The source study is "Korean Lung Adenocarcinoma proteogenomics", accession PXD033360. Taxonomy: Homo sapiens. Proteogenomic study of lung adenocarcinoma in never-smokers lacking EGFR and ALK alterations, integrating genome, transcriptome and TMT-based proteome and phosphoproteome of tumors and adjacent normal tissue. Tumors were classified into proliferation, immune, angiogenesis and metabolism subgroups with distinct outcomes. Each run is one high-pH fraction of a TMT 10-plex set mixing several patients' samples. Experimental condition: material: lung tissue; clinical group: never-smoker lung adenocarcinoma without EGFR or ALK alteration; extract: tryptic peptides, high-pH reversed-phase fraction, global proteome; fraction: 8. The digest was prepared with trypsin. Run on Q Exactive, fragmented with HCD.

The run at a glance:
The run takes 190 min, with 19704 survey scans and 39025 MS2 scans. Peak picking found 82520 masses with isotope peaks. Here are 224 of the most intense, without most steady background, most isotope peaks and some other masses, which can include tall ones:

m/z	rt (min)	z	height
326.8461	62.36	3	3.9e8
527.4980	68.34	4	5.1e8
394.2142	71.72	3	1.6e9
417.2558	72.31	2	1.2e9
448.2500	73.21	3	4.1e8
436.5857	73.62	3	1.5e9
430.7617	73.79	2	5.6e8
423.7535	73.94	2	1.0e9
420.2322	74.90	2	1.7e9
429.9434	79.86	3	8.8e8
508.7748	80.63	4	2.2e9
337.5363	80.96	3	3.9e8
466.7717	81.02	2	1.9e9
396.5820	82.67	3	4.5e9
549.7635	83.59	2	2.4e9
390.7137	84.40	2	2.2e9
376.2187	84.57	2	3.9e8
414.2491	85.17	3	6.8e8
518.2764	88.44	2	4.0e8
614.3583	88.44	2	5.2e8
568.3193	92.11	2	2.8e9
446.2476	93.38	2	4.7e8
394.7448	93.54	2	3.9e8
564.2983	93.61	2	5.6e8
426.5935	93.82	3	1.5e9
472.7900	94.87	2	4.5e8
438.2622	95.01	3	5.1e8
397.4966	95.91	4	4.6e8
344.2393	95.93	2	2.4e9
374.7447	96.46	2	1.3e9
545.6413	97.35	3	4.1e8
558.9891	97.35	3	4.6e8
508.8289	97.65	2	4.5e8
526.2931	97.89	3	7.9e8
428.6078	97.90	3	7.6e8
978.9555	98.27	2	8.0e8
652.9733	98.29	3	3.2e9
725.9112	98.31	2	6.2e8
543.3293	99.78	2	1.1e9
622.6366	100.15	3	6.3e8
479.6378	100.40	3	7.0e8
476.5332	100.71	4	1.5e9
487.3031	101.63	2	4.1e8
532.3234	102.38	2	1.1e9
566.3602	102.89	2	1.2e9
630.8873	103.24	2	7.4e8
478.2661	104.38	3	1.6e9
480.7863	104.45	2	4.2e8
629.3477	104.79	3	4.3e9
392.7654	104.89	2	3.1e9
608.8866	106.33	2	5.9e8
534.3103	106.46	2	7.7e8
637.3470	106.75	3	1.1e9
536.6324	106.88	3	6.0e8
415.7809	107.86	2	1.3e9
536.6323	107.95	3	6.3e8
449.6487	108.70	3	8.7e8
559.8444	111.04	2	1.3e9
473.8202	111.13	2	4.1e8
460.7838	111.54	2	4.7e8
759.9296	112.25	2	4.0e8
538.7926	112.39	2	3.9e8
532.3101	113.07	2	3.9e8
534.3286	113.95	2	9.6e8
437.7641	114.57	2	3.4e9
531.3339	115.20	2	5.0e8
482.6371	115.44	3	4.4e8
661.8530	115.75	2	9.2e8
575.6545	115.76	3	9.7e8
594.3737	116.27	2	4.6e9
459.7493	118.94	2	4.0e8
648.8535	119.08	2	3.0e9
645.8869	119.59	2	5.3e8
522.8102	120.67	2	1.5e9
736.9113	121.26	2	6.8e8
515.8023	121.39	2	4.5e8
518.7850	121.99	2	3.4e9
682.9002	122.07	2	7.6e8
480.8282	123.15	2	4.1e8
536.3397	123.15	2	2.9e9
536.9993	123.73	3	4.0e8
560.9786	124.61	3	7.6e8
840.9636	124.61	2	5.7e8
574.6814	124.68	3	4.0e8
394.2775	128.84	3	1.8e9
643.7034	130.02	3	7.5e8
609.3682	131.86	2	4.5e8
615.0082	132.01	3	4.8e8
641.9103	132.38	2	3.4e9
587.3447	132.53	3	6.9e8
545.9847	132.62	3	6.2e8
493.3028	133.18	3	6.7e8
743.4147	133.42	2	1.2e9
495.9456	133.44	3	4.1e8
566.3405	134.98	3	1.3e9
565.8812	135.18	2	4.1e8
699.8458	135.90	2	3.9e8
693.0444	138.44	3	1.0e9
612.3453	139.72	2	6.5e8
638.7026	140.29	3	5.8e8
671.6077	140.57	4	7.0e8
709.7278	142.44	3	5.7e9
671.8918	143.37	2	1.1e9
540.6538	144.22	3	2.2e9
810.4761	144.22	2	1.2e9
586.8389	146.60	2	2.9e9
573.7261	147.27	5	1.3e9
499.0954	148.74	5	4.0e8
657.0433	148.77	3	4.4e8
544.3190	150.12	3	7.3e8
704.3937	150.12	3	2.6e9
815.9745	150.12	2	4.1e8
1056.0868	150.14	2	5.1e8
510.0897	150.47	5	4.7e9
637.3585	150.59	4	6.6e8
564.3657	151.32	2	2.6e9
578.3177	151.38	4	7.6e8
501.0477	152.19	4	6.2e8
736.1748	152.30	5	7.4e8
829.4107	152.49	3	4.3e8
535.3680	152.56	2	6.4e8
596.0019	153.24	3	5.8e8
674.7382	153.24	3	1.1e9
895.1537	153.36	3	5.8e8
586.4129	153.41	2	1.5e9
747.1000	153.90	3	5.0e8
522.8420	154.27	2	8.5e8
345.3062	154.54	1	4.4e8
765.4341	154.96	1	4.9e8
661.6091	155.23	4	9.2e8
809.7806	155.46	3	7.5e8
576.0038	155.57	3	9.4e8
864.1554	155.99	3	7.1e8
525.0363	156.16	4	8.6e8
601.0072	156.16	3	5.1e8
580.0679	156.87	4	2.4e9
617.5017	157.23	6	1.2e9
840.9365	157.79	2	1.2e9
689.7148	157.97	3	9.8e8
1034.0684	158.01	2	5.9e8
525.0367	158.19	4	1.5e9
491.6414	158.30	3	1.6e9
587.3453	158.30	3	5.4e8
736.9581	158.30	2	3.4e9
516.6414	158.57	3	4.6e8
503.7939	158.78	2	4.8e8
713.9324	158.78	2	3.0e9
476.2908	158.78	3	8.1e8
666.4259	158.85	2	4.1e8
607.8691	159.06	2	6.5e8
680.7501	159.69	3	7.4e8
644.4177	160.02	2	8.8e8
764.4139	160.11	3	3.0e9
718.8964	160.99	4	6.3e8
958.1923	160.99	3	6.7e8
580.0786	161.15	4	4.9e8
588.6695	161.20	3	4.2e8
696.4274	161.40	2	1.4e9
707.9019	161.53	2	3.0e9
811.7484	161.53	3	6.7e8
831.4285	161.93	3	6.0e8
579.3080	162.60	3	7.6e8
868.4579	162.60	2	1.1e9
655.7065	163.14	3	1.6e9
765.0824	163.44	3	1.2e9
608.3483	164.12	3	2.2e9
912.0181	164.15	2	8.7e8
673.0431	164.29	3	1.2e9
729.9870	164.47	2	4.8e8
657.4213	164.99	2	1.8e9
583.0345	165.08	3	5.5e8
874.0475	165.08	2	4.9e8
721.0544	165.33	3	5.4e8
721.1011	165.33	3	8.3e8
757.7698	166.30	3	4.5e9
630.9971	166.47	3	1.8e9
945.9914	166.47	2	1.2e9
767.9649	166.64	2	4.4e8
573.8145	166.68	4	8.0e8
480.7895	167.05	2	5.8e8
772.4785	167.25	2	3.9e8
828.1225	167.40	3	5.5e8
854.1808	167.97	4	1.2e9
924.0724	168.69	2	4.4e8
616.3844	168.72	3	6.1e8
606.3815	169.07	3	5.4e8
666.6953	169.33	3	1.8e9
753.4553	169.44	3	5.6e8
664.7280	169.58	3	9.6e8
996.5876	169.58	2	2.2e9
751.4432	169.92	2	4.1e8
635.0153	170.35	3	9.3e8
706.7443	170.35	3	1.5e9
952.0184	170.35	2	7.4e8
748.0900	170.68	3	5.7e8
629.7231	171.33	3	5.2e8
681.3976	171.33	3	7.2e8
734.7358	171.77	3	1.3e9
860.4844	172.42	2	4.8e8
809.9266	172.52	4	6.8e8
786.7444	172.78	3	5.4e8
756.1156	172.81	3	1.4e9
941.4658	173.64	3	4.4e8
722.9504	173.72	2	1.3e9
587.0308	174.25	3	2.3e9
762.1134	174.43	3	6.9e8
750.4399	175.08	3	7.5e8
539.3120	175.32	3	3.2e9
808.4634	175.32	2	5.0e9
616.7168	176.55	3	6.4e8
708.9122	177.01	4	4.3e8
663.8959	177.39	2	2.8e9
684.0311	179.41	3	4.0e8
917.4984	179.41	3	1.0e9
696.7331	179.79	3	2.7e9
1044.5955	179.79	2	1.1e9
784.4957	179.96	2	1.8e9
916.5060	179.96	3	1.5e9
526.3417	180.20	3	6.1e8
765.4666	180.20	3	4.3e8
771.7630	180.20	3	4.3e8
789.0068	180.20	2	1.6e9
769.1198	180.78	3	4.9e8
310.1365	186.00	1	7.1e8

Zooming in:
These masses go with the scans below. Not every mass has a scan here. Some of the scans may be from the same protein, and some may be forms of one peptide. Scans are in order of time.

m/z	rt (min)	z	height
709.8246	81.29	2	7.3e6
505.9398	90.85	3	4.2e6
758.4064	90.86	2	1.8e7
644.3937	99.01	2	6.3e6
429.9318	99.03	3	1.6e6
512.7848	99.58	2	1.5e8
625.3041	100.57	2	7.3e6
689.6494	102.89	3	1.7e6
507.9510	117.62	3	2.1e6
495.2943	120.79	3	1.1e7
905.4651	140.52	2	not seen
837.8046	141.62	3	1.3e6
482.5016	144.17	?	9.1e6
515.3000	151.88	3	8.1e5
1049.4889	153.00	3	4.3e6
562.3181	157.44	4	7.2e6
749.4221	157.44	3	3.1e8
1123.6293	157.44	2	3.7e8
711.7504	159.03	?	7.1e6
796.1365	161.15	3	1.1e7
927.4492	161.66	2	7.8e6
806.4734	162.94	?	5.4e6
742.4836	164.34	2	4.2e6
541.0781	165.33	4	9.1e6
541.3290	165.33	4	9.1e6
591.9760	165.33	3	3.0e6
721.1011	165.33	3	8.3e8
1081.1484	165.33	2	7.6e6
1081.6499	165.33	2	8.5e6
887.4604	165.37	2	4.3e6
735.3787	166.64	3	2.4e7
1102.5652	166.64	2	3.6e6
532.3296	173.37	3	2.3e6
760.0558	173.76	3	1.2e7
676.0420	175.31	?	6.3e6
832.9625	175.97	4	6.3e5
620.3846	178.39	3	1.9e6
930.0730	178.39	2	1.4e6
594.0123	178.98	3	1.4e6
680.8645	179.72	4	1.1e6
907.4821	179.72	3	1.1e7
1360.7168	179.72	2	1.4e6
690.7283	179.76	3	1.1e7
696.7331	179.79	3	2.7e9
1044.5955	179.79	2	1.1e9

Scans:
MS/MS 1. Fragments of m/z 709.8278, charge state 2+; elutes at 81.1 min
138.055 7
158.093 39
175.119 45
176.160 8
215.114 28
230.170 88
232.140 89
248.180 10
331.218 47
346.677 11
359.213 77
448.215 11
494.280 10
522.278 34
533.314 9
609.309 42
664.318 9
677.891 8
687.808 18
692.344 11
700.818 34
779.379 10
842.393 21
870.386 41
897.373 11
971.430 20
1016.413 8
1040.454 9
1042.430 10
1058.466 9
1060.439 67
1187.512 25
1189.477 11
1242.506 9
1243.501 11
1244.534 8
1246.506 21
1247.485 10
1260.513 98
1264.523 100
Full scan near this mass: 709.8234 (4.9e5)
Call: [TMT6plex]-EYSTC[Carbamidomethyl]TSEGR
Confidence: firm, 99%
Annotation: y(1) 175.119, y(2) 232.140, y(4) 448.215, y(8) 897.373, y(9) 1060.439, b(1) 359.213, b(2) 522.278, b(3) 609.309, b(5) 870.386, b(6) 971.430, b(7) 1058.466, b(8) 1187.512, b(9) 1244.534, y(1)-NH3 158.093, y(2)-NH3 215.114, y(9)-H2O 1042.430, b(4)-H2O 692.344, b(7)-H2O 1040.454, a(1) 331.218, a(2) 494.280, a(5) 842.393, parent-H2O 2+ 700.818, cleaved tag 230.170

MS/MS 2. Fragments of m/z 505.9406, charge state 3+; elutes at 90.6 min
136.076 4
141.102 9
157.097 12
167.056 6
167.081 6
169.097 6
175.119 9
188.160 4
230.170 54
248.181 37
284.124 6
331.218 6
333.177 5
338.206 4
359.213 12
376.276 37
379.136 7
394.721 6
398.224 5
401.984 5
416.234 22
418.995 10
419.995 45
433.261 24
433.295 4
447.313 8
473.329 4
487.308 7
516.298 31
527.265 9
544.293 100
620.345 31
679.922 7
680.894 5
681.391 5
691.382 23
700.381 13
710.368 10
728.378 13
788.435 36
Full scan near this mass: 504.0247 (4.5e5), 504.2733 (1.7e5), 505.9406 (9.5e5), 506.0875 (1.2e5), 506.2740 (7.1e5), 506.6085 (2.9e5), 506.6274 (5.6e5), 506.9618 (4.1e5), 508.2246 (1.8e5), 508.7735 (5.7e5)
Call: [TMT6plex]-EGQPSPADEK[TMT6plex]
Confidence: firm, 99%
Annotation: y(1) 376.276, y(3) 620.345, y(4) 691.382, y(5) 788.435, y(5) 2+ 394.721, b(1) 359.213, b(2) 416.234, b(3) 544.293, b(5) 728.378, y(2)-H2O 487.308, b(2)-H2O 398.224, b(3)-NH3 527.265, b(5)-H2O 710.368, a(1) 331.218, a(3) 516.298, a(5) 700.381, int PA-CO 141.102, int PA 169.097, int PAD 284.124, cleaved tag 230.170

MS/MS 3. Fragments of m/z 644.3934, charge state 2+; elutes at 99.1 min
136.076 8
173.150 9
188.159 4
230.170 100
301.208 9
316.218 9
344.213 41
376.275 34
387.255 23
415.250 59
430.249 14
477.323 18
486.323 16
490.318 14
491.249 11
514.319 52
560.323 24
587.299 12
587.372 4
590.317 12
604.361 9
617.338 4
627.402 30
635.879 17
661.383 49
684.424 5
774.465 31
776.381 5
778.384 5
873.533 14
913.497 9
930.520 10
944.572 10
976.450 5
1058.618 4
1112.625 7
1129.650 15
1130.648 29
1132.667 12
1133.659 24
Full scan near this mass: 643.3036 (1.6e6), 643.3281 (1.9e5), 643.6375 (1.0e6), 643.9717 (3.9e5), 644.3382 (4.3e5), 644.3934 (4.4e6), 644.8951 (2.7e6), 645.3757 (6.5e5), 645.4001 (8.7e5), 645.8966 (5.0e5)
Call: [TMT6plex]-NAVIGNNK[TMT6plex]
Confidence: firm, 99%
Annotation: y(1) 376.275, y(2) 490.318, y(3) 604.361, y(4) 661.383, y(5) 774.465, y(6) 873.533, y(7) 944.572, b(1) 344.213, b(2) 415.250, b(3) 514.319, b(4) 627.402, b(5) 684.424, a(1) 316.218, a(2) 387.255, a(3) 486.323, parent-NH3 2+ 635.879, cleaved tag 230.170

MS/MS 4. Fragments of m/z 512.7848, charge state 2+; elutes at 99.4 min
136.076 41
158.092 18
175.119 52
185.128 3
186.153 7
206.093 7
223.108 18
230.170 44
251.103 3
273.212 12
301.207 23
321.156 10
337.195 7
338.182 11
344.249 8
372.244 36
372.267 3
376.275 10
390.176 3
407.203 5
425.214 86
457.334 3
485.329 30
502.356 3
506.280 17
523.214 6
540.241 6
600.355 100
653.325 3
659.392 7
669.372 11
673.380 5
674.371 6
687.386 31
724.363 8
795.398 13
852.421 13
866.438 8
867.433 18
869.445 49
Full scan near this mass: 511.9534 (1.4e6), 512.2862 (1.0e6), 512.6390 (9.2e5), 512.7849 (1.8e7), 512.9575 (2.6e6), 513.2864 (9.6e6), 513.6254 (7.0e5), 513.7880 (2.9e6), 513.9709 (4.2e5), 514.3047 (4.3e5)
Call: [TMT6plex]-AAIDSYR
Confidence: firm, 99%
Annotation: y(1) 175.119, y(2) 338.182, y(3) 425.214, y(4) 540.241, y(5) 653.325, y(6) 724.363, b(1) 301.207, b(2) 372.244, b(3) 485.329, b(4) 600.355, b(5) 687.386, y(1)-NH3 158.092, y(2)-NH3 321.156, y(3)-H2O 407.203, y(4)-NH3 523.214, b(5)-H2O 669.372, a(1) 273.212, a(2) 344.249, a(3) 457.334, a(5) 659.392, int AI 185.128, int SY-CO 223.108, int SY 251.103, imm Y 136.076, cleaved tag 230.170

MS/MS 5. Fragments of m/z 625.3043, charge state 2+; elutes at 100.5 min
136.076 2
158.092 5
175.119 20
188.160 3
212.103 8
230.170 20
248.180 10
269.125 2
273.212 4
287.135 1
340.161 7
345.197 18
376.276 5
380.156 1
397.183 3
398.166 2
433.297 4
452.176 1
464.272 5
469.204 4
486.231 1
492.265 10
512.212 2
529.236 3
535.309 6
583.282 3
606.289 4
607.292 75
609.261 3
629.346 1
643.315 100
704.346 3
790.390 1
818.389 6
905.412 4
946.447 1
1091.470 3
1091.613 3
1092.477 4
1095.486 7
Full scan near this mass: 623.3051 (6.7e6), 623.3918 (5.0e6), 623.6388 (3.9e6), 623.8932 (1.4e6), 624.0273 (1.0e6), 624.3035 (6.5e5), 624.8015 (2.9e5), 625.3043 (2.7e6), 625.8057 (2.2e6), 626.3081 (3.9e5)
Call: [TMT6plex]-DFDPNQER
Confidence: firm, 99%
Annotation: y(1) 175.119, y(5) 643.315, y(7) 905.412, b(1) 345.197, b(2) 492.265, b(3) 607.292, b(4) 704.346, b(5) 818.389, b(6) 946.447, y(1)-NH3 158.092, y(2)-NH3 287.135, y(4)-NH3 529.236, a(2) 464.272, a(5) 790.390, int PN 212.103, int PNQ 340.161, int PNQE 469.204, cleaved tag 230.170

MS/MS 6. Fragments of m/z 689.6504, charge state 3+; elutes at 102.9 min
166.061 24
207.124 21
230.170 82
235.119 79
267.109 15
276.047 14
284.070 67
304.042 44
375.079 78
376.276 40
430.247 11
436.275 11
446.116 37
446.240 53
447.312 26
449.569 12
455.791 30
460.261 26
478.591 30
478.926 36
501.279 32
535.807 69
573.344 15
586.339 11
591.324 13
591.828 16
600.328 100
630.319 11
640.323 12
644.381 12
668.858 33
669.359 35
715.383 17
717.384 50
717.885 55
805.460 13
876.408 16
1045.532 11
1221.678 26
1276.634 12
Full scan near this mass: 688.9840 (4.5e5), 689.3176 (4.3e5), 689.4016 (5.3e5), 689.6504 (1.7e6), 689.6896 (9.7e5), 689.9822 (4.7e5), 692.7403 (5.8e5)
Call: [TMT6plex]-EQC[Carbamidomethyl]TAGAGC[Carbamidomethyl]C[Carbamidomethyl]LQPATGR isolated at M+1
Confidence: tentative, 40%
Also possible: [TMT6plex]-EQC[Carbamidomethyl]TAGAGC[Carbamidomethyl]C[Carbamidomethyl]LQ[Deamidated]PATGR (speculative, 20%)
Annotation, taking the likeliest candidate: y(5) 501.279, b(6) 876.408, cleaved tag 230.170

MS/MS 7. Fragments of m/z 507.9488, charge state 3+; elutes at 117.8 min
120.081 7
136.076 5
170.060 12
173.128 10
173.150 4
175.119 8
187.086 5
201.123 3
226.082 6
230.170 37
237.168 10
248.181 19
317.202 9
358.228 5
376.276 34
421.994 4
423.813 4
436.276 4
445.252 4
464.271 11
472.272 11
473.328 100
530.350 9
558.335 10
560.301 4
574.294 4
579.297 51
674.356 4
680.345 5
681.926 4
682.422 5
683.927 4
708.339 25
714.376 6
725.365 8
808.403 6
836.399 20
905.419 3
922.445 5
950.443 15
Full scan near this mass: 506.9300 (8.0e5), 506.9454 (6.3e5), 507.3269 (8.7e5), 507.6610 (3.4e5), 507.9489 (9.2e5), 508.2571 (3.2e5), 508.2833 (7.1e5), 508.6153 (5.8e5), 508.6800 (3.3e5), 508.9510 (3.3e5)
Call: [TMT6plex]-SFDEQNVPK[TMT6plex]
Confidence: firm, 99%
Annotation: y(1) 376.276, y(2) 473.328, y(2) 2+ 237.168, y(6) 2+ 472.272, b(1) 317.202, b(2) 464.271, b(3) 579.297, b(4) 708.339, b(5) 836.399, b(6) 950.443, a(2) 436.276, a(4) 680.345, a(5) 808.403, a(6) 922.445, imm F 120.081, cleaved tag 230.170

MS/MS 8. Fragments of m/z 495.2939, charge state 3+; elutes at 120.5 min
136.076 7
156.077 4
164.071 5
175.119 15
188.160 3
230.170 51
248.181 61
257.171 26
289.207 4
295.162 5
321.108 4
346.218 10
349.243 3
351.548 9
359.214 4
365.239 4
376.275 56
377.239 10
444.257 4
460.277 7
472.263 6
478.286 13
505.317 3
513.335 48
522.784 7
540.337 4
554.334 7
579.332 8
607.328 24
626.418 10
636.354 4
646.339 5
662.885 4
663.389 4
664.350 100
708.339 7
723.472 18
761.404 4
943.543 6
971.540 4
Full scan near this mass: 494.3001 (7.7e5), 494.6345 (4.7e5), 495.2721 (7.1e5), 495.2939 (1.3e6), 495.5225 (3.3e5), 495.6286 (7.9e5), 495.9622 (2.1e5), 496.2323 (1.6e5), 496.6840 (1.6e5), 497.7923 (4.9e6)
Call: [TMT6plex]-FTEGPPLHK[TMT6plex]
Confidence: firm, 99%
Annotation: y(1) 376.275, y(2) 513.335, y(2) 2+ 257.171, y(3) 626.418, y(4) 723.472, b(1) 377.239, b(2) 478.286, b(3) 607.328, b(4) 664.350, b(5) 761.404, b(7) 971.540, b(2)-H2O 460.277, b(4)-H2O 646.339, a(1) 349.243, a(3) 579.332, a(4) 636.354, a(7) 943.543, cleaved tag 230.170

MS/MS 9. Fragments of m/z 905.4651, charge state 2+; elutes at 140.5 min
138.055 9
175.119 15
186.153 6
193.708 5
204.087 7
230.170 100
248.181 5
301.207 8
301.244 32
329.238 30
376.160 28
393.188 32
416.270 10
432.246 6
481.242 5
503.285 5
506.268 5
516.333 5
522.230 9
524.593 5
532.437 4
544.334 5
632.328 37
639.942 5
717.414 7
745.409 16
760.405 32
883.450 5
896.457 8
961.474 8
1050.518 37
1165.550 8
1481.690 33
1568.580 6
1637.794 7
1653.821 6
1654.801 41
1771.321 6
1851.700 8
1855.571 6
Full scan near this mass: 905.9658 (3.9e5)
Call: [TMT6plex]-VSQTDNSITLEW[Dioxidation]R
Confidence: good, 90%
Annotation: y(1) 175.119, y(2) 393.188, y(3) 522.230, y(8) 1050.518, y(9) 1165.550, y(12) 1481.690, b(1) 329.238, b(2) 416.270, b(3) 544.334, b(5) 760.405, b(7) 961.474, y(2)-NH3 376.160, a(1) 301.244, a(3) 516.333, parent-H2O 2+ 896.457, cleaved tag 230.170

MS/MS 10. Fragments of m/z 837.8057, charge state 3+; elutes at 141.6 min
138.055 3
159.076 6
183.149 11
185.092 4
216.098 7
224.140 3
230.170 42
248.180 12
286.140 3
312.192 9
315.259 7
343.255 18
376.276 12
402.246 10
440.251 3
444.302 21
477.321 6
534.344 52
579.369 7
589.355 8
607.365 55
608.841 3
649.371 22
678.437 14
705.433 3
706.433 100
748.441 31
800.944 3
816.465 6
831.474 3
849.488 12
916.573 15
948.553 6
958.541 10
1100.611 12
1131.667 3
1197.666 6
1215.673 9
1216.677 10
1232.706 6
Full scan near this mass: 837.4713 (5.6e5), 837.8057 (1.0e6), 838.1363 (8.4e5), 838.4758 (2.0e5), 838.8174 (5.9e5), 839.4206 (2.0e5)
Call: [TMT6plex]-ITYVPITGGTPSM[Oxidation]VTVDGTK[TMT6plex]
Confidence: fair, 75%
Also possible: [TMT6plex]-ITYVPITGGTP[Oxidation]SMVTVDGTK[TMT6plex] (speculative, 10%)
Annotation, taking the likeliest candidate: y(1) 376.276, y(2) 477.321, y(3) 534.344, y(4) 649.371, y(5) 748.441, y(6) 849.488, y(7) 948.553, b(1) 343.255, b(2) 444.302, b(3) 607.365, b(4) 706.433, b(6) 916.573, b(9) 1131.667, b(10) 1232.706, y(6)-H2O 831.474, y(10)-CH4SO 1215.673, b(3)-H2O 589.355, a(1) 315.259, a(3) 579.369, a(4) 678.437, parent-CH4SO 3+ 816.465, int TG 159.076, int PS 185.092, int TGG 216.098, int TPS 286.140, int PIT 312.192, cleaved tag 230.170, y(10)-CH4SO iso1 1216.677

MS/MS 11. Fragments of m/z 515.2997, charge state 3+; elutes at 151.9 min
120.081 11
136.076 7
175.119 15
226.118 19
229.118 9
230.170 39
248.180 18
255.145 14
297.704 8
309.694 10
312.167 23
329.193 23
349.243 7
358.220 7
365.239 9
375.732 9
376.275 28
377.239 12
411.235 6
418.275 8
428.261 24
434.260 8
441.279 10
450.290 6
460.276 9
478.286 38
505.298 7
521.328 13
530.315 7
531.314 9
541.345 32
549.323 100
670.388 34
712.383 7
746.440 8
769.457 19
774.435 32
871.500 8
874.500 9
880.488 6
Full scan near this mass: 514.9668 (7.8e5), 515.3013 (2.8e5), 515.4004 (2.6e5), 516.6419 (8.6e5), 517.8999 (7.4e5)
Call: [TMT6plex]-FTAPQVELVGPR isolated at M+1
Confidence: firm, 99%
Annotation: y(1) 175.119, y(3) 329.193, y(4) 428.261, y(5) 541.345, y(6) 670.388, y(7) 769.457, b(1) 377.239, b(2) 478.286, b(3) 549.323, b(5) 774.435, y(2)-NH3 255.145, y(3)-NH3 312.167, y(4)-NH3 411.235, y(8)-NH3 880.488, b(2)-H2O 460.276, b(3)-H2O 531.314, a(1) 349.243, a(2) 450.290, a(3) 521.328, a(5) 746.440, int PQ 226.118, int VE 229.118, imm F 120.081, cleaved tag 230.170

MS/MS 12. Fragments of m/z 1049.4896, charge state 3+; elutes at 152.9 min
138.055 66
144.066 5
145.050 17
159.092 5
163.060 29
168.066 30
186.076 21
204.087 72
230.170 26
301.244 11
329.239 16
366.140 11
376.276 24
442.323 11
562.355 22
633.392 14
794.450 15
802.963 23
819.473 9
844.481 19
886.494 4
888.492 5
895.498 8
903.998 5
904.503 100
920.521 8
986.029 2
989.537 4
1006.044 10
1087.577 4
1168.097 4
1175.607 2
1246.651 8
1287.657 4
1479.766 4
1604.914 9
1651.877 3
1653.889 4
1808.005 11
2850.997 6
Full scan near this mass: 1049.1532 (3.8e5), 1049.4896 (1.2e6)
Call: [TMT6plex]-VIN[Glycan:HexNAc2Hex7]ETWAWK[TMT6plex] isolated at M+1
Confidence: good, 90%
Annotation: y(1) 376.276, y(2) 562.355, y(3) 633.392, y(4) 819.473, y(5) 920.521, b(1) 329.239, b(2) 442.323, a(1) 301.244, oxonium HexNAc fragment 138.055, oxonium HexNAc fragment 144.066, oxonium HexNAc-2H2O 168.066, oxonium HexNAc-H2O 186.076, oxonium HexNAc 204.087, oxonium HexHexNAc 366.140, Y0 2+ 802.963, Y1 2+ 904.503, Y2 2+ 1006.044, Y4 2+ 1168.097, Y0 1604.914, Y1 1808.005, imm W 159.092, cleaved tag 230.170

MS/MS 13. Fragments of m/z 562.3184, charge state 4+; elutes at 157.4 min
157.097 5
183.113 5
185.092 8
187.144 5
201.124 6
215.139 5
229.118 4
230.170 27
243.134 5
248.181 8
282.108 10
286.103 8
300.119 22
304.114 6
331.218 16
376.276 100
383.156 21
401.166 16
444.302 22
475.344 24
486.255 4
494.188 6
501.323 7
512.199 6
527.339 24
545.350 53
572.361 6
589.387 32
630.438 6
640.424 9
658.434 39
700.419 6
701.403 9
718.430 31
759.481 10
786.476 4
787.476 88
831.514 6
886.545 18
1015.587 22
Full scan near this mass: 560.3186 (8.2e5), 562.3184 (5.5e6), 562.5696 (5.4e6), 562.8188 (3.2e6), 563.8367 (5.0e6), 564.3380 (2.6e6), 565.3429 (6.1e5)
Call: [TMT6plex]-TITLEVEPSDTIENVK[TMT6plex]
Confidence: firm, 99%
Annotation: y(1) 376.276, y(2) 475.344, y(3) 589.387, y(4) 718.430, y(5) 831.514, b(1) 331.218, b(2) 444.302, b(3) 545.350, b(4) 658.434, b(5) 787.476, b(6) 886.545, b(7) 1015.587, y(3)-NH3 572.361, y(4)-H2O 700.419, y(4)-NH3 701.403, b(3)-H2O 527.339, b(4)-H2O 640.424, a(4) 630.438, a(5) 759.481, int PS-CO 157.097, int PS 185.092, int IT-CO 187.144, int EV-CO 201.124, int IT 215.139, int EV 229.118, int LE 243.134, int PSD-H2O 282.108, int SDT-H2O 286.103, int PSD 300.119, int SDT 304.114, int PSDT 401.166, cleaved tag 230.170

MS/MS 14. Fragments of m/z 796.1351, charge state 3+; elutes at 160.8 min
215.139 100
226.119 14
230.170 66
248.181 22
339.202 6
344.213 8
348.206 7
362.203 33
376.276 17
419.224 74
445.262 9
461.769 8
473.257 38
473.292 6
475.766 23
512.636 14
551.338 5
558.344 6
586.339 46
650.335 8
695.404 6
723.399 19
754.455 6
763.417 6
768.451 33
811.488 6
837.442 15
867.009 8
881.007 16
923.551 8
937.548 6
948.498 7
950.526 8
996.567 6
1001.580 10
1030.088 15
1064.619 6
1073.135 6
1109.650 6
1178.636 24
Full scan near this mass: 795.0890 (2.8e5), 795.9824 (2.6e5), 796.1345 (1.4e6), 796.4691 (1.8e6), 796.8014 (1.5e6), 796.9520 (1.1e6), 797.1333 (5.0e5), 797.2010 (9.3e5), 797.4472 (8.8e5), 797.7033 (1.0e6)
Call: [TMT6plex]-NELHNLLDK[TMT6plex]PQLQGIPV
Confidence: firm, 99%
Annotation: y(2) 215.139, b(1) 344.213, b(2) 473.257, b(3) 586.339, b(4) 723.399, b(4) 2+ 362.203, b(5) 837.442, b(5) 2+ 419.224, b(6) 950.526, b(6) 2+ 475.766, b(8) 1178.636, b(9) 2+ 768.451, b(11) 2+ 881.007, b(12) 2+ 937.548, b(13) 2+ 1001.580, b(14) 2+ 1030.088, a(2) 445.262, a(3) 558.344, a(4) 695.404, int PQ 226.119, int PQL 339.202, int DK[TMT6plex] 473.292, cleaved tag 230.170

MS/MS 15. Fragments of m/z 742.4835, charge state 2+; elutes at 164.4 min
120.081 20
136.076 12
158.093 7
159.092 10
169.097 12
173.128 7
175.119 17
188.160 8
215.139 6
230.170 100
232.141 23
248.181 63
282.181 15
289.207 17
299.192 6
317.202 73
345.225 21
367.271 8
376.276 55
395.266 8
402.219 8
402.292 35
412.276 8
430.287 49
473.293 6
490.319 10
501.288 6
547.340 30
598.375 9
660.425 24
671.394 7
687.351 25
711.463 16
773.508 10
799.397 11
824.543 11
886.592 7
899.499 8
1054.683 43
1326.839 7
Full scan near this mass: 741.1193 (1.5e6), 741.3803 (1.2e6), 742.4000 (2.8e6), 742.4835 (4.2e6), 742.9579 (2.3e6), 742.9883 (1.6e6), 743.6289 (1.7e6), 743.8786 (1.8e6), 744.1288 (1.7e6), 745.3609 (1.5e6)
Call: [TMT6plex]-SIPALLLGNK[TMT6plex]
Confidence: firm, 99%
Annotation: y(1) 376.276, y(2) 490.319, y(3) 547.340, y(4) 660.425, y(5) 773.508, y(6) 886.592, y(8) 1054.683, b(1) 317.202, b(2) 430.287, b(4) 598.375, b(5) 711.463, b(6) 824.543, y(2)-NH3 473.293, b(2)-H2O 412.276, a(1) 289.207, a(2) 402.292, int PA 169.097, int IPA 282.181, int IPAL 395.266, cleaved tag 230.170

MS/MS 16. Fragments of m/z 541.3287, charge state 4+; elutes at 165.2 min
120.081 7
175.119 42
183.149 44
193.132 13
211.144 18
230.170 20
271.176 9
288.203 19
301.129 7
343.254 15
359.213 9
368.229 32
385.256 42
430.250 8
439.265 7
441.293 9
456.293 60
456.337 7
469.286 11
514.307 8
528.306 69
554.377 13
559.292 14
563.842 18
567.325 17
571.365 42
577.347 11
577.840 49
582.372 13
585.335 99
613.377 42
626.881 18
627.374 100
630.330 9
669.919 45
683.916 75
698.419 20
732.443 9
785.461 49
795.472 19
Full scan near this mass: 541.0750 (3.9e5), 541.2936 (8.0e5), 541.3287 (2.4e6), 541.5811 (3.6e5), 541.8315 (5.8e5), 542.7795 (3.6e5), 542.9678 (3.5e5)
Call: [TMT6plex]-LLDVDNRVVLPIEAPIR isolated at M+1
Confidence: firm, 99%
Annotation: y(1) 175.119, y(2) 288.203, y(3) 385.256, y(3) 2+ 193.132, y(4) 456.293, y(5) 585.335, y(6) 698.419, y(7) 795.472, b(1) 343.254, b(2) 456.337, b(3) 571.365, b(5) 785.461, b(7) 2+ 528.306, b(8) 2+ 577.840, b(9) 2+ 627.374, b(10) 2+ 683.916, b(11) 2+ 732.443, y(2)-NH3 271.176, y(3)-NH3 368.229, y(4)-NH3 439.265, y(5)-H2O 567.325, int LP-CO 183.149, int LP 211.144, int NRVV 469.286, cleaved tag 230.170

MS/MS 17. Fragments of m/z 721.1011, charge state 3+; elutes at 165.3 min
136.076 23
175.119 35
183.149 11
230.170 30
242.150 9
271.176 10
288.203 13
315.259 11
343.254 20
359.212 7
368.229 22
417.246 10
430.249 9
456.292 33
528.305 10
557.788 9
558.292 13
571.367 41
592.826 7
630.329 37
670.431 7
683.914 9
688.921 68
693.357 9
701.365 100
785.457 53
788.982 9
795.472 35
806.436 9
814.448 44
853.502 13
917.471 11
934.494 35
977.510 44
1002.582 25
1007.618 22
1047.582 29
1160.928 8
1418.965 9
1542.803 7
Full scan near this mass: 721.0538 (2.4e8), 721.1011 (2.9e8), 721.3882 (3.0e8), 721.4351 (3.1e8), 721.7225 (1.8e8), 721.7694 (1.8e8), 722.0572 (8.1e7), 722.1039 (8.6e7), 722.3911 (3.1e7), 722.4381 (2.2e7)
Call: [TMT6plex]-LLDVDNRVVLPIEAPIR
Confidence: firm, 99%
Annotation: y(1) 175.119, y(2) 288.203, y(4) 456.292, y(7) 795.472, y(9) 1007.618, y(12) 2+ 688.921, b(1) 343.254, b(3) 571.367, b(4) 670.431, b(5) 785.457, b(7) 2+ 528.305, b(10) 2+ 683.914, b(12) 2+ 788.982, b(13) 2+ 853.502, y(2)-NH3 271.176, y(3)-NH3 368.229, a(1) 315.259, cleaved tag 230.170
Further peaks fit a co-eluting peptide: [TMT6plex]-EAEAAIYHLQLFEELR (3+, m/z 721.05): y(3) 417.246, b(2) 430.249, b(4) 630.329, y(5) 693.357, b(5) 701.365, y(6) 806.436, b(6) 814.448, y(7) 934.494, b(7) 977.510, y(8) 1047.582

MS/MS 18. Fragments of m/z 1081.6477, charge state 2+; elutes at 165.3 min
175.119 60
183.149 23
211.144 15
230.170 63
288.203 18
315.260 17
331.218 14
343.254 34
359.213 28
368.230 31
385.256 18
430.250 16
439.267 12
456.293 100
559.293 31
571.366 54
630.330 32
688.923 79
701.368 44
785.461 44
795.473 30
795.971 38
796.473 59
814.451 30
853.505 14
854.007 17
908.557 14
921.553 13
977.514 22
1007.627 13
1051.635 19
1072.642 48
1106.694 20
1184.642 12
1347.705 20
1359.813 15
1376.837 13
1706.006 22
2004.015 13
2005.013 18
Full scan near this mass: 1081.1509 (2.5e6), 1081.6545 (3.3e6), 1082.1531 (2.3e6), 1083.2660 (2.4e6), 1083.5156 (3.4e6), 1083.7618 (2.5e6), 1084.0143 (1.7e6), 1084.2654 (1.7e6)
Call: [TMT6plex]-LLDVDNRVVLPIEAPIR isolated at M+1
Confidence: firm, 99%
Annotation: y(1) 175.119, y(2) 288.203, y(3) 385.256, y(4) 456.293, y(7) 795.473, y(8) 908.557, y(9) 1007.627, y(10) 1106.694, y(12) 1376.837, y(12) 2+ 688.923, y(14) 2+ 795.971, b(1) 343.254, b(3) 571.366, b(5) 785.461, b(13) 1706.006, b(13) 2+ 853.505, y(3)-NH3 368.230, y(4)-NH3 439.267, y(12)-NH3 1359.813, a(1) 315.260, parent-NH3 2+ 1072.642, int LP-CO 183.149, int LP 211.144, cleaved tag 230.170, y(14) 2+ iso1 796.473, b(13) 2+ iso1 854.007

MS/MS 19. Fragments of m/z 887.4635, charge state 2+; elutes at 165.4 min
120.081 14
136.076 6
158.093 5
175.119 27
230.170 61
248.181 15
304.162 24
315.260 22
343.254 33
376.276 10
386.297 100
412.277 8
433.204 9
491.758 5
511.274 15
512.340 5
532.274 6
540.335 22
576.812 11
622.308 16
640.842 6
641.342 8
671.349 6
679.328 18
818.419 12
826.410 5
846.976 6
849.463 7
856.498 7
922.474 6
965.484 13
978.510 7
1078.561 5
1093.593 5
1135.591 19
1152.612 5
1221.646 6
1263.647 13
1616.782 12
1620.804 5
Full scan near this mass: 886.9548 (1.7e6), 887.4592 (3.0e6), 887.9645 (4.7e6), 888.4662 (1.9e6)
Call: [TMT6plex]-LC[Trioxidation]QGLFFRVEER
Confidence: good, 90%
Annotation: y(1) 175.119, y(2) 304.162, y(3) 433.204, y(4) 532.274, y(7) 2+ 491.758, y(9) 1152.612, y(9) 2+ 576.812, y(10) 2+ 640.842, b(1) 343.254, b(3) 622.308, b(4) 679.328, y(1)-NH3 158.093, y(5)-NH3 671.349, y(6)-NH3 818.419, y(7)-NH3 965.484, y(8)-NH3 1078.561, y(9)-NH3 1135.591, y(10)-NH3 1263.647, a(1) 315.260, imm F 120.081, cleaved tag 230.170, y(10) 2+ iso1 641.342

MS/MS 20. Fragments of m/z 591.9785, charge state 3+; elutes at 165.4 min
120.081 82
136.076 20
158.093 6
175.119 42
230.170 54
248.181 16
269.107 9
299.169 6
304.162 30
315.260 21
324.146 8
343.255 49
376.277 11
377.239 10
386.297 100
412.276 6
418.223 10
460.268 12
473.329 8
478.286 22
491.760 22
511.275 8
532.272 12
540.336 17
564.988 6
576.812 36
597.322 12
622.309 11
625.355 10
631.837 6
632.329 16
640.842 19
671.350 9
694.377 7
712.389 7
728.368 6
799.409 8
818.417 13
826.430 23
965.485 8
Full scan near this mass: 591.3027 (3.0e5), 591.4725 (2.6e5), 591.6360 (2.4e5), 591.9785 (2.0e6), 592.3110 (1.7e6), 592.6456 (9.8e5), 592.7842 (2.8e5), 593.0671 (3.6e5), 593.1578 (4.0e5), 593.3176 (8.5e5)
Same neutral mass as scan 19, at another charge and at about the same time. The peaks in common include scan 19's b(1), b(3), y(1), y(2), y(4), y(7) 2+, y(9) 2+ and y(10) 2+.
Call: [TMT6plex]-LC[Trioxidation]QGLFFRVEER
Confidence: good, 90%
Annotation: y(1) 175.119, y(2) 304.162, y(4) 532.272, y(6) 2+ 418.223, y(7) 2+ 491.760, y(9) 2+ 576.812, y(10) 2+ 640.842, b(1) 343.255, b(3) 622.309, y(1)-NH3 158.093, y(6)-NH3 818.417, y(7)-NH3 965.485, y(10)-H2O 2+ 631.837, y(10)-NH3 2+ 632.329, a(1) 315.260, imm F 120.081, cleaved tag 230.170

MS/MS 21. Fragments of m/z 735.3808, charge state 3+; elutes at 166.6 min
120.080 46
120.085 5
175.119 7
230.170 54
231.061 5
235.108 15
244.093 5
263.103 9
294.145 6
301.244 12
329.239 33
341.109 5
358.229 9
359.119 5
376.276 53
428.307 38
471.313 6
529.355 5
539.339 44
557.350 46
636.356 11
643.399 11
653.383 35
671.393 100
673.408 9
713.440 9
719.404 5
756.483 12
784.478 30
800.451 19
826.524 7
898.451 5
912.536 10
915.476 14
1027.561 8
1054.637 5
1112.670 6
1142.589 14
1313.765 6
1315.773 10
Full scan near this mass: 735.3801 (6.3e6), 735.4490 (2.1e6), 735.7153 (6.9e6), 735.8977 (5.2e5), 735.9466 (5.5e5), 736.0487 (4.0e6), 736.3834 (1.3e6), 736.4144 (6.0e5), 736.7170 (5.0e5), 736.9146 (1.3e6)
Call: [TMT6plex]-VVENLQDDFDFNYK[TMT6plex]
Confidence: firm, 99%
Annotation: y(1) 376.276, y(2) 539.339, y(3) 653.383, y(4) 800.451, y(5) 915.476, b(1) 329.239, b(2) 428.307, b(3) 557.350, b(4) 671.393, b(5) 784.478, b(6) 912.536, b(7) 1027.561, b(8) 1142.589, y(3)-NH3 636.356, y(5)-NH3 898.451, a(1) 301.244, a(3) 529.355, a(4) 643.399, a(5) 756.483, int DD 231.061, int DF-CO 235.108, int EN 244.093, int DF 263.103, int QDD 359.119, imm F 120.080, cleaved tag 230.170

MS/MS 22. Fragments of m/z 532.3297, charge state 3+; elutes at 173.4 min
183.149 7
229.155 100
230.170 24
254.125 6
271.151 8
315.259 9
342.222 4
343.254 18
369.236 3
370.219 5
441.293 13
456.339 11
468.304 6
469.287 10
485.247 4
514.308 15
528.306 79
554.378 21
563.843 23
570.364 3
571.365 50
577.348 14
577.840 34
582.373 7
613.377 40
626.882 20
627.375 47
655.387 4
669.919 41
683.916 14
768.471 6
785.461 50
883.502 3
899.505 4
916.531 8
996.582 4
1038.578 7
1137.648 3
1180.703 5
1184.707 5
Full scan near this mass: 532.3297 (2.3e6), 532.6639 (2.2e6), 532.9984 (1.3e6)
Compared with scan 17, the neutral mass is about 566.31 Da lighter. The peaks in common include that scan's b(1), b(3), b(5), b(7) 2+ and b(10) 2+. Moved by the same mass: scan 17's y(7) to 229.155 (y(2) here).
Call: [TMT6plex]-LLDVDNRVVLPI
Confidence: firm, 99%
Annotation: y(2) 229.155, b(1) 343.254, b(2) 456.339, b(3) 571.365, b(5) 785.461, b(6) 899.505, b(7) 2+ 528.306, b(8) 2+ 577.840, b(9) 2+ 627.375, b(10) 2+ 683.916, b(7)-NH3 1038.578, b(8)-NH3 1137.648, a(1) 315.259, int NR 271.151, int NRV 370.219, int NRVV 469.287, int VDNR 485.247, cleaved tag 230.170

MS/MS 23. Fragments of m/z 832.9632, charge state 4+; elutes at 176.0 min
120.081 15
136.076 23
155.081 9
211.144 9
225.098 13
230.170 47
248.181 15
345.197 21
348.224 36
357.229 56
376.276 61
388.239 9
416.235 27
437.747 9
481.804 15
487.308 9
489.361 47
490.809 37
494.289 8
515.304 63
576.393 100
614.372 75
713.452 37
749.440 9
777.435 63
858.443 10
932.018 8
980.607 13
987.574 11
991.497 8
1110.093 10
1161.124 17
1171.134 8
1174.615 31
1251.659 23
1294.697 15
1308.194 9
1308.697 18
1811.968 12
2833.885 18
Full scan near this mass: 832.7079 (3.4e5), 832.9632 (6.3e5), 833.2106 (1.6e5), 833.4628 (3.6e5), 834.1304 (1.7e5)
Call: [TMT6plex]-DAVVYPILVEFTREVEEEPGIHSLK[TMT6plex] isolated at M+1
Confidence: firm, 99%
Annotation: y(1) 376.276, y(2) 489.361, y(3) 576.393, y(4) 713.452, y(4) 2+ 357.229, y(7) 980.607, y(7) 2+ 490.809, y(18) 2+ 1171.134, b(1) 345.197, b(2) 416.235, b(3) 515.304, b(4) 614.372, b(5) 777.435, b(7) 987.574, b(17) 2+ 1110.093, b(18) 2+ 1174.615, b(20) 2+ 1251.659, b(21) 2+ 1308.194, y(4)-H2O 2+ 348.224, y(7)-H2O 2+ 481.804, a(2) 388.239, a(3) 487.308, a(5) 749.440, int PG 155.081, int PI 211.144, int HS 225.098, imm F 120.081, imm Y 136.076, cleaved tag 230.170, b(21) 2+ iso1 1308.697

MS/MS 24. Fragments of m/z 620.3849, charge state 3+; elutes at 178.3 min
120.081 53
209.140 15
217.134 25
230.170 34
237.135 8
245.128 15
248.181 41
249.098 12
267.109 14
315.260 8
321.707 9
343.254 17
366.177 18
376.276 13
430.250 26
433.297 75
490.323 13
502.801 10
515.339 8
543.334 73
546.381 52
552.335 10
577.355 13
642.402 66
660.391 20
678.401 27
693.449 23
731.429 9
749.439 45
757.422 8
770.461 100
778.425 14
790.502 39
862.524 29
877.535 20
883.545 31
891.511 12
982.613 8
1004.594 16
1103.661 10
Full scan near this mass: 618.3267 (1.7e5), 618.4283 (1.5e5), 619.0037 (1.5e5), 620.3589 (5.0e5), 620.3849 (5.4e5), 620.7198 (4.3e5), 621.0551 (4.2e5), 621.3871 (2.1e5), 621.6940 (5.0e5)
Call: [TMT6plex]-AELVQLVSPFLGK[TMT6plex]
Confidence: firm, 99%
Annotation: y(1) 376.276, y(2) 433.297, y(3) 546.381, y(4) 693.449, y(5) 790.502, y(6) 877.535, b(2) 430.250, b(3) 543.334, b(4) 642.402, b(5) 770.461, b(6) 883.545, b(7) 982.613, a(3) 515.339, int PF-CO 217.134, int PF 245.128, imm F 120.081, cleaved tag 230.170

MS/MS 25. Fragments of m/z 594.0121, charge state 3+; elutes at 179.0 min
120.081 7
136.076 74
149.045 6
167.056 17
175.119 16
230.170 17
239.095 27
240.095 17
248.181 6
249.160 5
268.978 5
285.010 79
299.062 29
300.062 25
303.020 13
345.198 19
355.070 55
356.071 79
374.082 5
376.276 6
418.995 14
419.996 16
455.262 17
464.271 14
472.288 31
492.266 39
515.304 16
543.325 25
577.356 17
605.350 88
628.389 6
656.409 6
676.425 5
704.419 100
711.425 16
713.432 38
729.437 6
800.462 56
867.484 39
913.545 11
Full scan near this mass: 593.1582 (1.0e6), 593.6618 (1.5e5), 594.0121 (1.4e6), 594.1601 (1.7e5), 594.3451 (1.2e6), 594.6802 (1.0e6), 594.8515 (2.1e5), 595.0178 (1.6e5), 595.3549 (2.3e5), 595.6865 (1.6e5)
Call: [TMT6plex]-DFIVYLSGLAPSIR
Confidence: firm, 99%
Annotation: y(1) 175.119, y(4) 472.288, y(5) 543.325, y(6) 656.409, y(7) 713.432, y(8) 800.462, y(9) 913.545, b(1) 345.198, b(2) 492.266, b(3) 605.350, b(4) 704.419, b(5) 867.484, y(4)-NH3 455.262, a(2) 464.271, a(3) 577.356, a(4) 676.425, imm F 120.081, imm Y 136.076, cleaved tag 230.170

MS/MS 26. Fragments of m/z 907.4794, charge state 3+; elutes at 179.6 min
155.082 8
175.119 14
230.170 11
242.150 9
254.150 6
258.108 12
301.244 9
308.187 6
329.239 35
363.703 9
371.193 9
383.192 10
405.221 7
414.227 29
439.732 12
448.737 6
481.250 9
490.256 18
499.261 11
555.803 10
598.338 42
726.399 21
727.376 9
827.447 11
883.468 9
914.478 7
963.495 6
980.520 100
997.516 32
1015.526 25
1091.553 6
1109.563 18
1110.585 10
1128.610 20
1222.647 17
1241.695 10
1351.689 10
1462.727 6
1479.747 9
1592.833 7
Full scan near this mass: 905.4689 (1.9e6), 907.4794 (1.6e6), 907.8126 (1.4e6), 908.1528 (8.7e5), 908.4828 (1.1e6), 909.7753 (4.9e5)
Call: [TMT6plex]-VPGDQTSTIIQELEPGVEYFIR
Confidence: firm, 99%
Annotation: y(1) 175.119, y(5) 727.376, y(7) 883.468, y(8) 980.520, y(9) 1109.563, y(10) 1222.647, y(11) 1351.689, y(12) 1479.747, y(13) 1592.833, b(1) 329.239, b(4) 598.338, b(5) 726.399, b(6) 827.447, b(7) 914.478, b(8) 1015.526, b(9) 1128.610, b(10) 1241.695, y(8)-NH3 963.495, y(9)-H2O 1091.553, y(12)-NH3 1462.727, b(8)-H2O 997.516, a(1) 301.244, int PG 155.082, int IQ 242.150, int PGV 254.150, int QE 258.108, int IQE 371.193, int EPGV 383.192, cleaved tag 230.170

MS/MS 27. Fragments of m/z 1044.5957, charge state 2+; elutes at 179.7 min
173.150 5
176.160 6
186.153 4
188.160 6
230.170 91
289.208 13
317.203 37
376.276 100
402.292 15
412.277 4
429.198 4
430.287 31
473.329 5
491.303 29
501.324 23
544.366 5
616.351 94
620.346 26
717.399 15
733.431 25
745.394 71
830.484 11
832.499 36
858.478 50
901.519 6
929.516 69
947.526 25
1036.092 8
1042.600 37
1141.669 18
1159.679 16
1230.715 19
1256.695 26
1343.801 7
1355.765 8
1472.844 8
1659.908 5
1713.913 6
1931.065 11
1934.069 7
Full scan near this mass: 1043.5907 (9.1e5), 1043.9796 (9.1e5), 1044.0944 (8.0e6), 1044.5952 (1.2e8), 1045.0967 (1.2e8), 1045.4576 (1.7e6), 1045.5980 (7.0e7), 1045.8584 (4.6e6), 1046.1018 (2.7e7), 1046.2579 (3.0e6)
Call: [TMT6plex]-SLADELALVDVLEDK[TMT6plex]
Confidence: firm, 99%
Annotation: y(1) 376.276, y(2) 491.303, y(3) 620.346, y(4) 733.431, y(5) 832.499, y(6) 947.526, y(8) 1159.679, y(9) 1230.715, y(10) 1343.801, y(11) 1472.844, b(1) 317.203, b(2) 430.287, b(3) 501.324, b(4) 616.351, b(5) 745.394, b(6) 858.478, b(7) 929.516, b(8) 1042.600, b(9) 1141.669, b(10) 1256.695, b(11) 1355.765, b(2)-H2O 412.277, a(1) 289.208, a(2) 402.292, a(3) 473.329, a(5) 717.399, a(6) 830.484, a(7) 901.519, parent-NH3 2+ 1036.092, int LADE 429.198, cleaved tag 230.170

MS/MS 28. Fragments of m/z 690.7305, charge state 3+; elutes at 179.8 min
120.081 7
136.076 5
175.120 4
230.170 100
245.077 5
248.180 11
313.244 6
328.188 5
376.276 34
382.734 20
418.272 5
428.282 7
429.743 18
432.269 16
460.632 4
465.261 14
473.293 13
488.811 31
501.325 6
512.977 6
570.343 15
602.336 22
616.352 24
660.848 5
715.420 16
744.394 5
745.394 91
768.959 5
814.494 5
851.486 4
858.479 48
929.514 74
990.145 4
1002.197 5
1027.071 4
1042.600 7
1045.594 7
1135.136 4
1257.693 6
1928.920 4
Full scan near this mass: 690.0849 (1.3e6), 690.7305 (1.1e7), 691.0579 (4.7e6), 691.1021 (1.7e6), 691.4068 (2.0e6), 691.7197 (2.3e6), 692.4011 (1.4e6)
Relative to scan 27, this peptide measures about 18.01 Da lighter. Shared peaks include that scan's b(3), b(4), b(5), b(6), b(7), b(8) and y(1). Moved by the same mass: scan 27's y(2) to 473.293, y(3) to 602.336, y(4) to 715.420, y(5) to 814.494.
Call: [TMT6plex]-SLADELALVDVLED[Dehydrated]K[TMT6plex]
Confidence: good, 90%
Annotation: y(1) 376.276, y(2) 473.293, y(3) 602.336, y(4) 715.420, y(5) 814.494, y(6) 2+ 465.261, b(3) 501.325, b(4) 616.352, b(5) 745.394, b(6) 858.479, b(7) 929.514, b(8) 1042.600, int DE 245.077, int LVD 328.188, cleaved tag 230.170

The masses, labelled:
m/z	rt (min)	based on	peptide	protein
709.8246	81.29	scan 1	[TMT6plex]-EYSTC[Carbamidomethyl]TSEGR	MMP9
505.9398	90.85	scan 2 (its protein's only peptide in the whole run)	[TMT6plex]-EGQPSPADEK[TMT6plex]	VPS4B (rests on one peptide)
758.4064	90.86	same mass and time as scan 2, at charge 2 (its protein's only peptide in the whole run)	[TMT6plex]-EGQPSPADEK[TMT6plex]	VPS4B (rests on one peptide)
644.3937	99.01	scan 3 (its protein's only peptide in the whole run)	[TMT6plex]-NAVIGNNK[TMT6plex]	ARMC8 (rests on one peptide)
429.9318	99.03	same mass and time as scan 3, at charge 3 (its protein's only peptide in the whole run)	[TMT6plex]-NAVIGNNK[TMT6plex]	ARMC8 (rests on one peptide)
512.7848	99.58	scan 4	[TMT6plex]-AAIDSYR	TNC
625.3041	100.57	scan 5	[TMT6plex]-DFDPNQER	DNAJA1
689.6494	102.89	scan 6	[TMT6plex]-EQC[Carbamidomethyl]TAGAGC[Carbamidomethyl]C[Carbamidomethyl]LQPATGR isolated at M+1 (only a guess)	TNC, if the peptide is right
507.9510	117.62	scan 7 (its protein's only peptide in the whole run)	[TMT6plex]-SFDEQNVPK[TMT6plex]	SVIL (rests on one peptide)
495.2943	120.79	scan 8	[TMT6plex]-FTEGPPLHK[TMT6plex]	MMP9
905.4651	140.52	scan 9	[TMT6plex]-VSQTDNSITLEW[Dioxidation]R	TNC
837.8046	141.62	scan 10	[TMT6plex]-ITYVPITGGTPSM[Oxidation]VTVDGTK[TMT6plex] (site uncertain)	TNC
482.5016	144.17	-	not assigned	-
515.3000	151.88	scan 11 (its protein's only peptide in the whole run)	[TMT6plex]-FTAPQVELVGPR isolated at M+1	PRX (rests on one peptide)
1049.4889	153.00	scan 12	[TMT6plex]-VIN[Glycan:HexNAc2Hex7]ETWAWK[TMT6plex] isolated at M+1	HYOU1
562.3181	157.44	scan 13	[TMT6plex]-TITLEVEPSDTIENVK[TMT6plex]	RPS27A (or a close relative)
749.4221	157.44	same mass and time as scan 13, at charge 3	[TMT6plex]-TITLEVEPSDTIENVK[TMT6plex]	RPS27A (or a close relative)
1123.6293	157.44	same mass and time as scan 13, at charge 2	[TMT6plex]-TITLEVEPSDTIENVK[TMT6plex]	RPS27A (or a close relative)
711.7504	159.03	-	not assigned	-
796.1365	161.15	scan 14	[TMT6plex]-NELHNLLDK[TMT6plex]PQLQGIPV	ARL8A (or a close relative)
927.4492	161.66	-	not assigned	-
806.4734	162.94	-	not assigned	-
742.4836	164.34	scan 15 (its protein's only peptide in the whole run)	[TMT6plex]-SIPALLLGNK[TMT6plex]	RASL12 (rests on one peptide)
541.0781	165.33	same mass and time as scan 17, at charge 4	[TMT6plex]-LLDVDNRVVLPIEAPIR	MT-CO2
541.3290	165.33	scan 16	[TMT6plex]-LLDVDNRVVLPIEAPIR isolated at M+1	MT-CO2
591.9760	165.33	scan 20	[TMT6plex]-LC[Trioxidation]QGLFFRVEER	HYOU1
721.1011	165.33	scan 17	[TMT6plex]-LLDVDNRVVLPIEAPIR	MT-CO2
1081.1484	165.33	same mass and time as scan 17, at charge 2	[TMT6plex]-LLDVDNRVVLPIEAPIR	MT-CO2
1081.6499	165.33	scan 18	[TMT6plex]-LLDVDNRVVLPIEAPIR isolated at M+1	MT-CO2
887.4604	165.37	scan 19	[TMT6plex]-LC[Trioxidation]QGLFFRVEER	HYOU1
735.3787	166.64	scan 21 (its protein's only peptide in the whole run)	[TMT6plex]-VVENLQDDFDFNYK[TMT6plex]	STAT3 (rests on one peptide)
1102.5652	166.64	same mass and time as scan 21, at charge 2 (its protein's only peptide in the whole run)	[TMT6plex]-VVENLQDDFDFNYK[TMT6plex]	STAT3 (rests on one peptide)
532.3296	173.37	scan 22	[TMT6plex]-LLDVDNRVVLPI	MT-CO2
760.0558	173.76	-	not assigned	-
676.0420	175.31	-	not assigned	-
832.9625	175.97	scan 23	[TMT6plex]-DAVVYPILVEFTREVEEEPGIHSLK[TMT6plex] isolated at M+1	HYOU1
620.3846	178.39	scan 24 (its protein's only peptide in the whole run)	[TMT6plex]-AELVQLVSPFLGK[TMT6plex]	SIN3A (rests on one peptide)
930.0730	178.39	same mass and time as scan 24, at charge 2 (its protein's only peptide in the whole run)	[TMT6plex]-AELVQLVSPFLGK[TMT6plex]	SIN3A (rests on one peptide)
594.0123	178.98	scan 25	[TMT6plex]-DFIVYLSGLAPSIR	TNC
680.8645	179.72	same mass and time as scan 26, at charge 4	[TMT6plex]-VPGDQTSTIIQELEPGVEYFIR	TNC
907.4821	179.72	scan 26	[TMT6plex]-VPGDQTSTIIQELEPGVEYFIR	TNC
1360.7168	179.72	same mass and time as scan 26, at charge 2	[TMT6plex]-VPGDQTSTIIQELEPGVEYFIR	TNC
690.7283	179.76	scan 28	[TMT6plex]-SLADELALVDVLED[Dehydrated]K[TMT6plex]	LDHB
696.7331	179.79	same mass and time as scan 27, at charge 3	[TMT6plex]-SLADELALVDVLEDK[TMT6plex]	LDHB
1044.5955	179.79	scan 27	[TMT6plex]-SLADELALVDVLEDK[TMT6plex]	LDHB

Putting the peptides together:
- Scans 1 and 8: 2 peptides of Matrix metalloproteinase-9 (MMP9, P14780). These scans cover residues 357-366 and 425-433 of its 707 residues.
- Scans 4, 9, 10, 25 and 26: 5 peptides of Tenascin (TNC, P24821). These scans cover residues 670-691, 902-914, 918-924, 1503-1516 and 1742-1761 of its 2201 residues. Scan 6 may belong here too.
- Scans 12, 19, 20 and 23: 3 peptides of Hypoxia up-regulated protein 1 (HYOU1, Q9Y4L1). These scans cover residues 439-463, 804-815 and 860-868 of its 999 residues.
- Scans 16, 17, 18 and 22: 2 peptides of Cytochrome c oxidase subunit 2 (MT-CO2, P00403). These scans cover residues 135-151 of its 227 residues.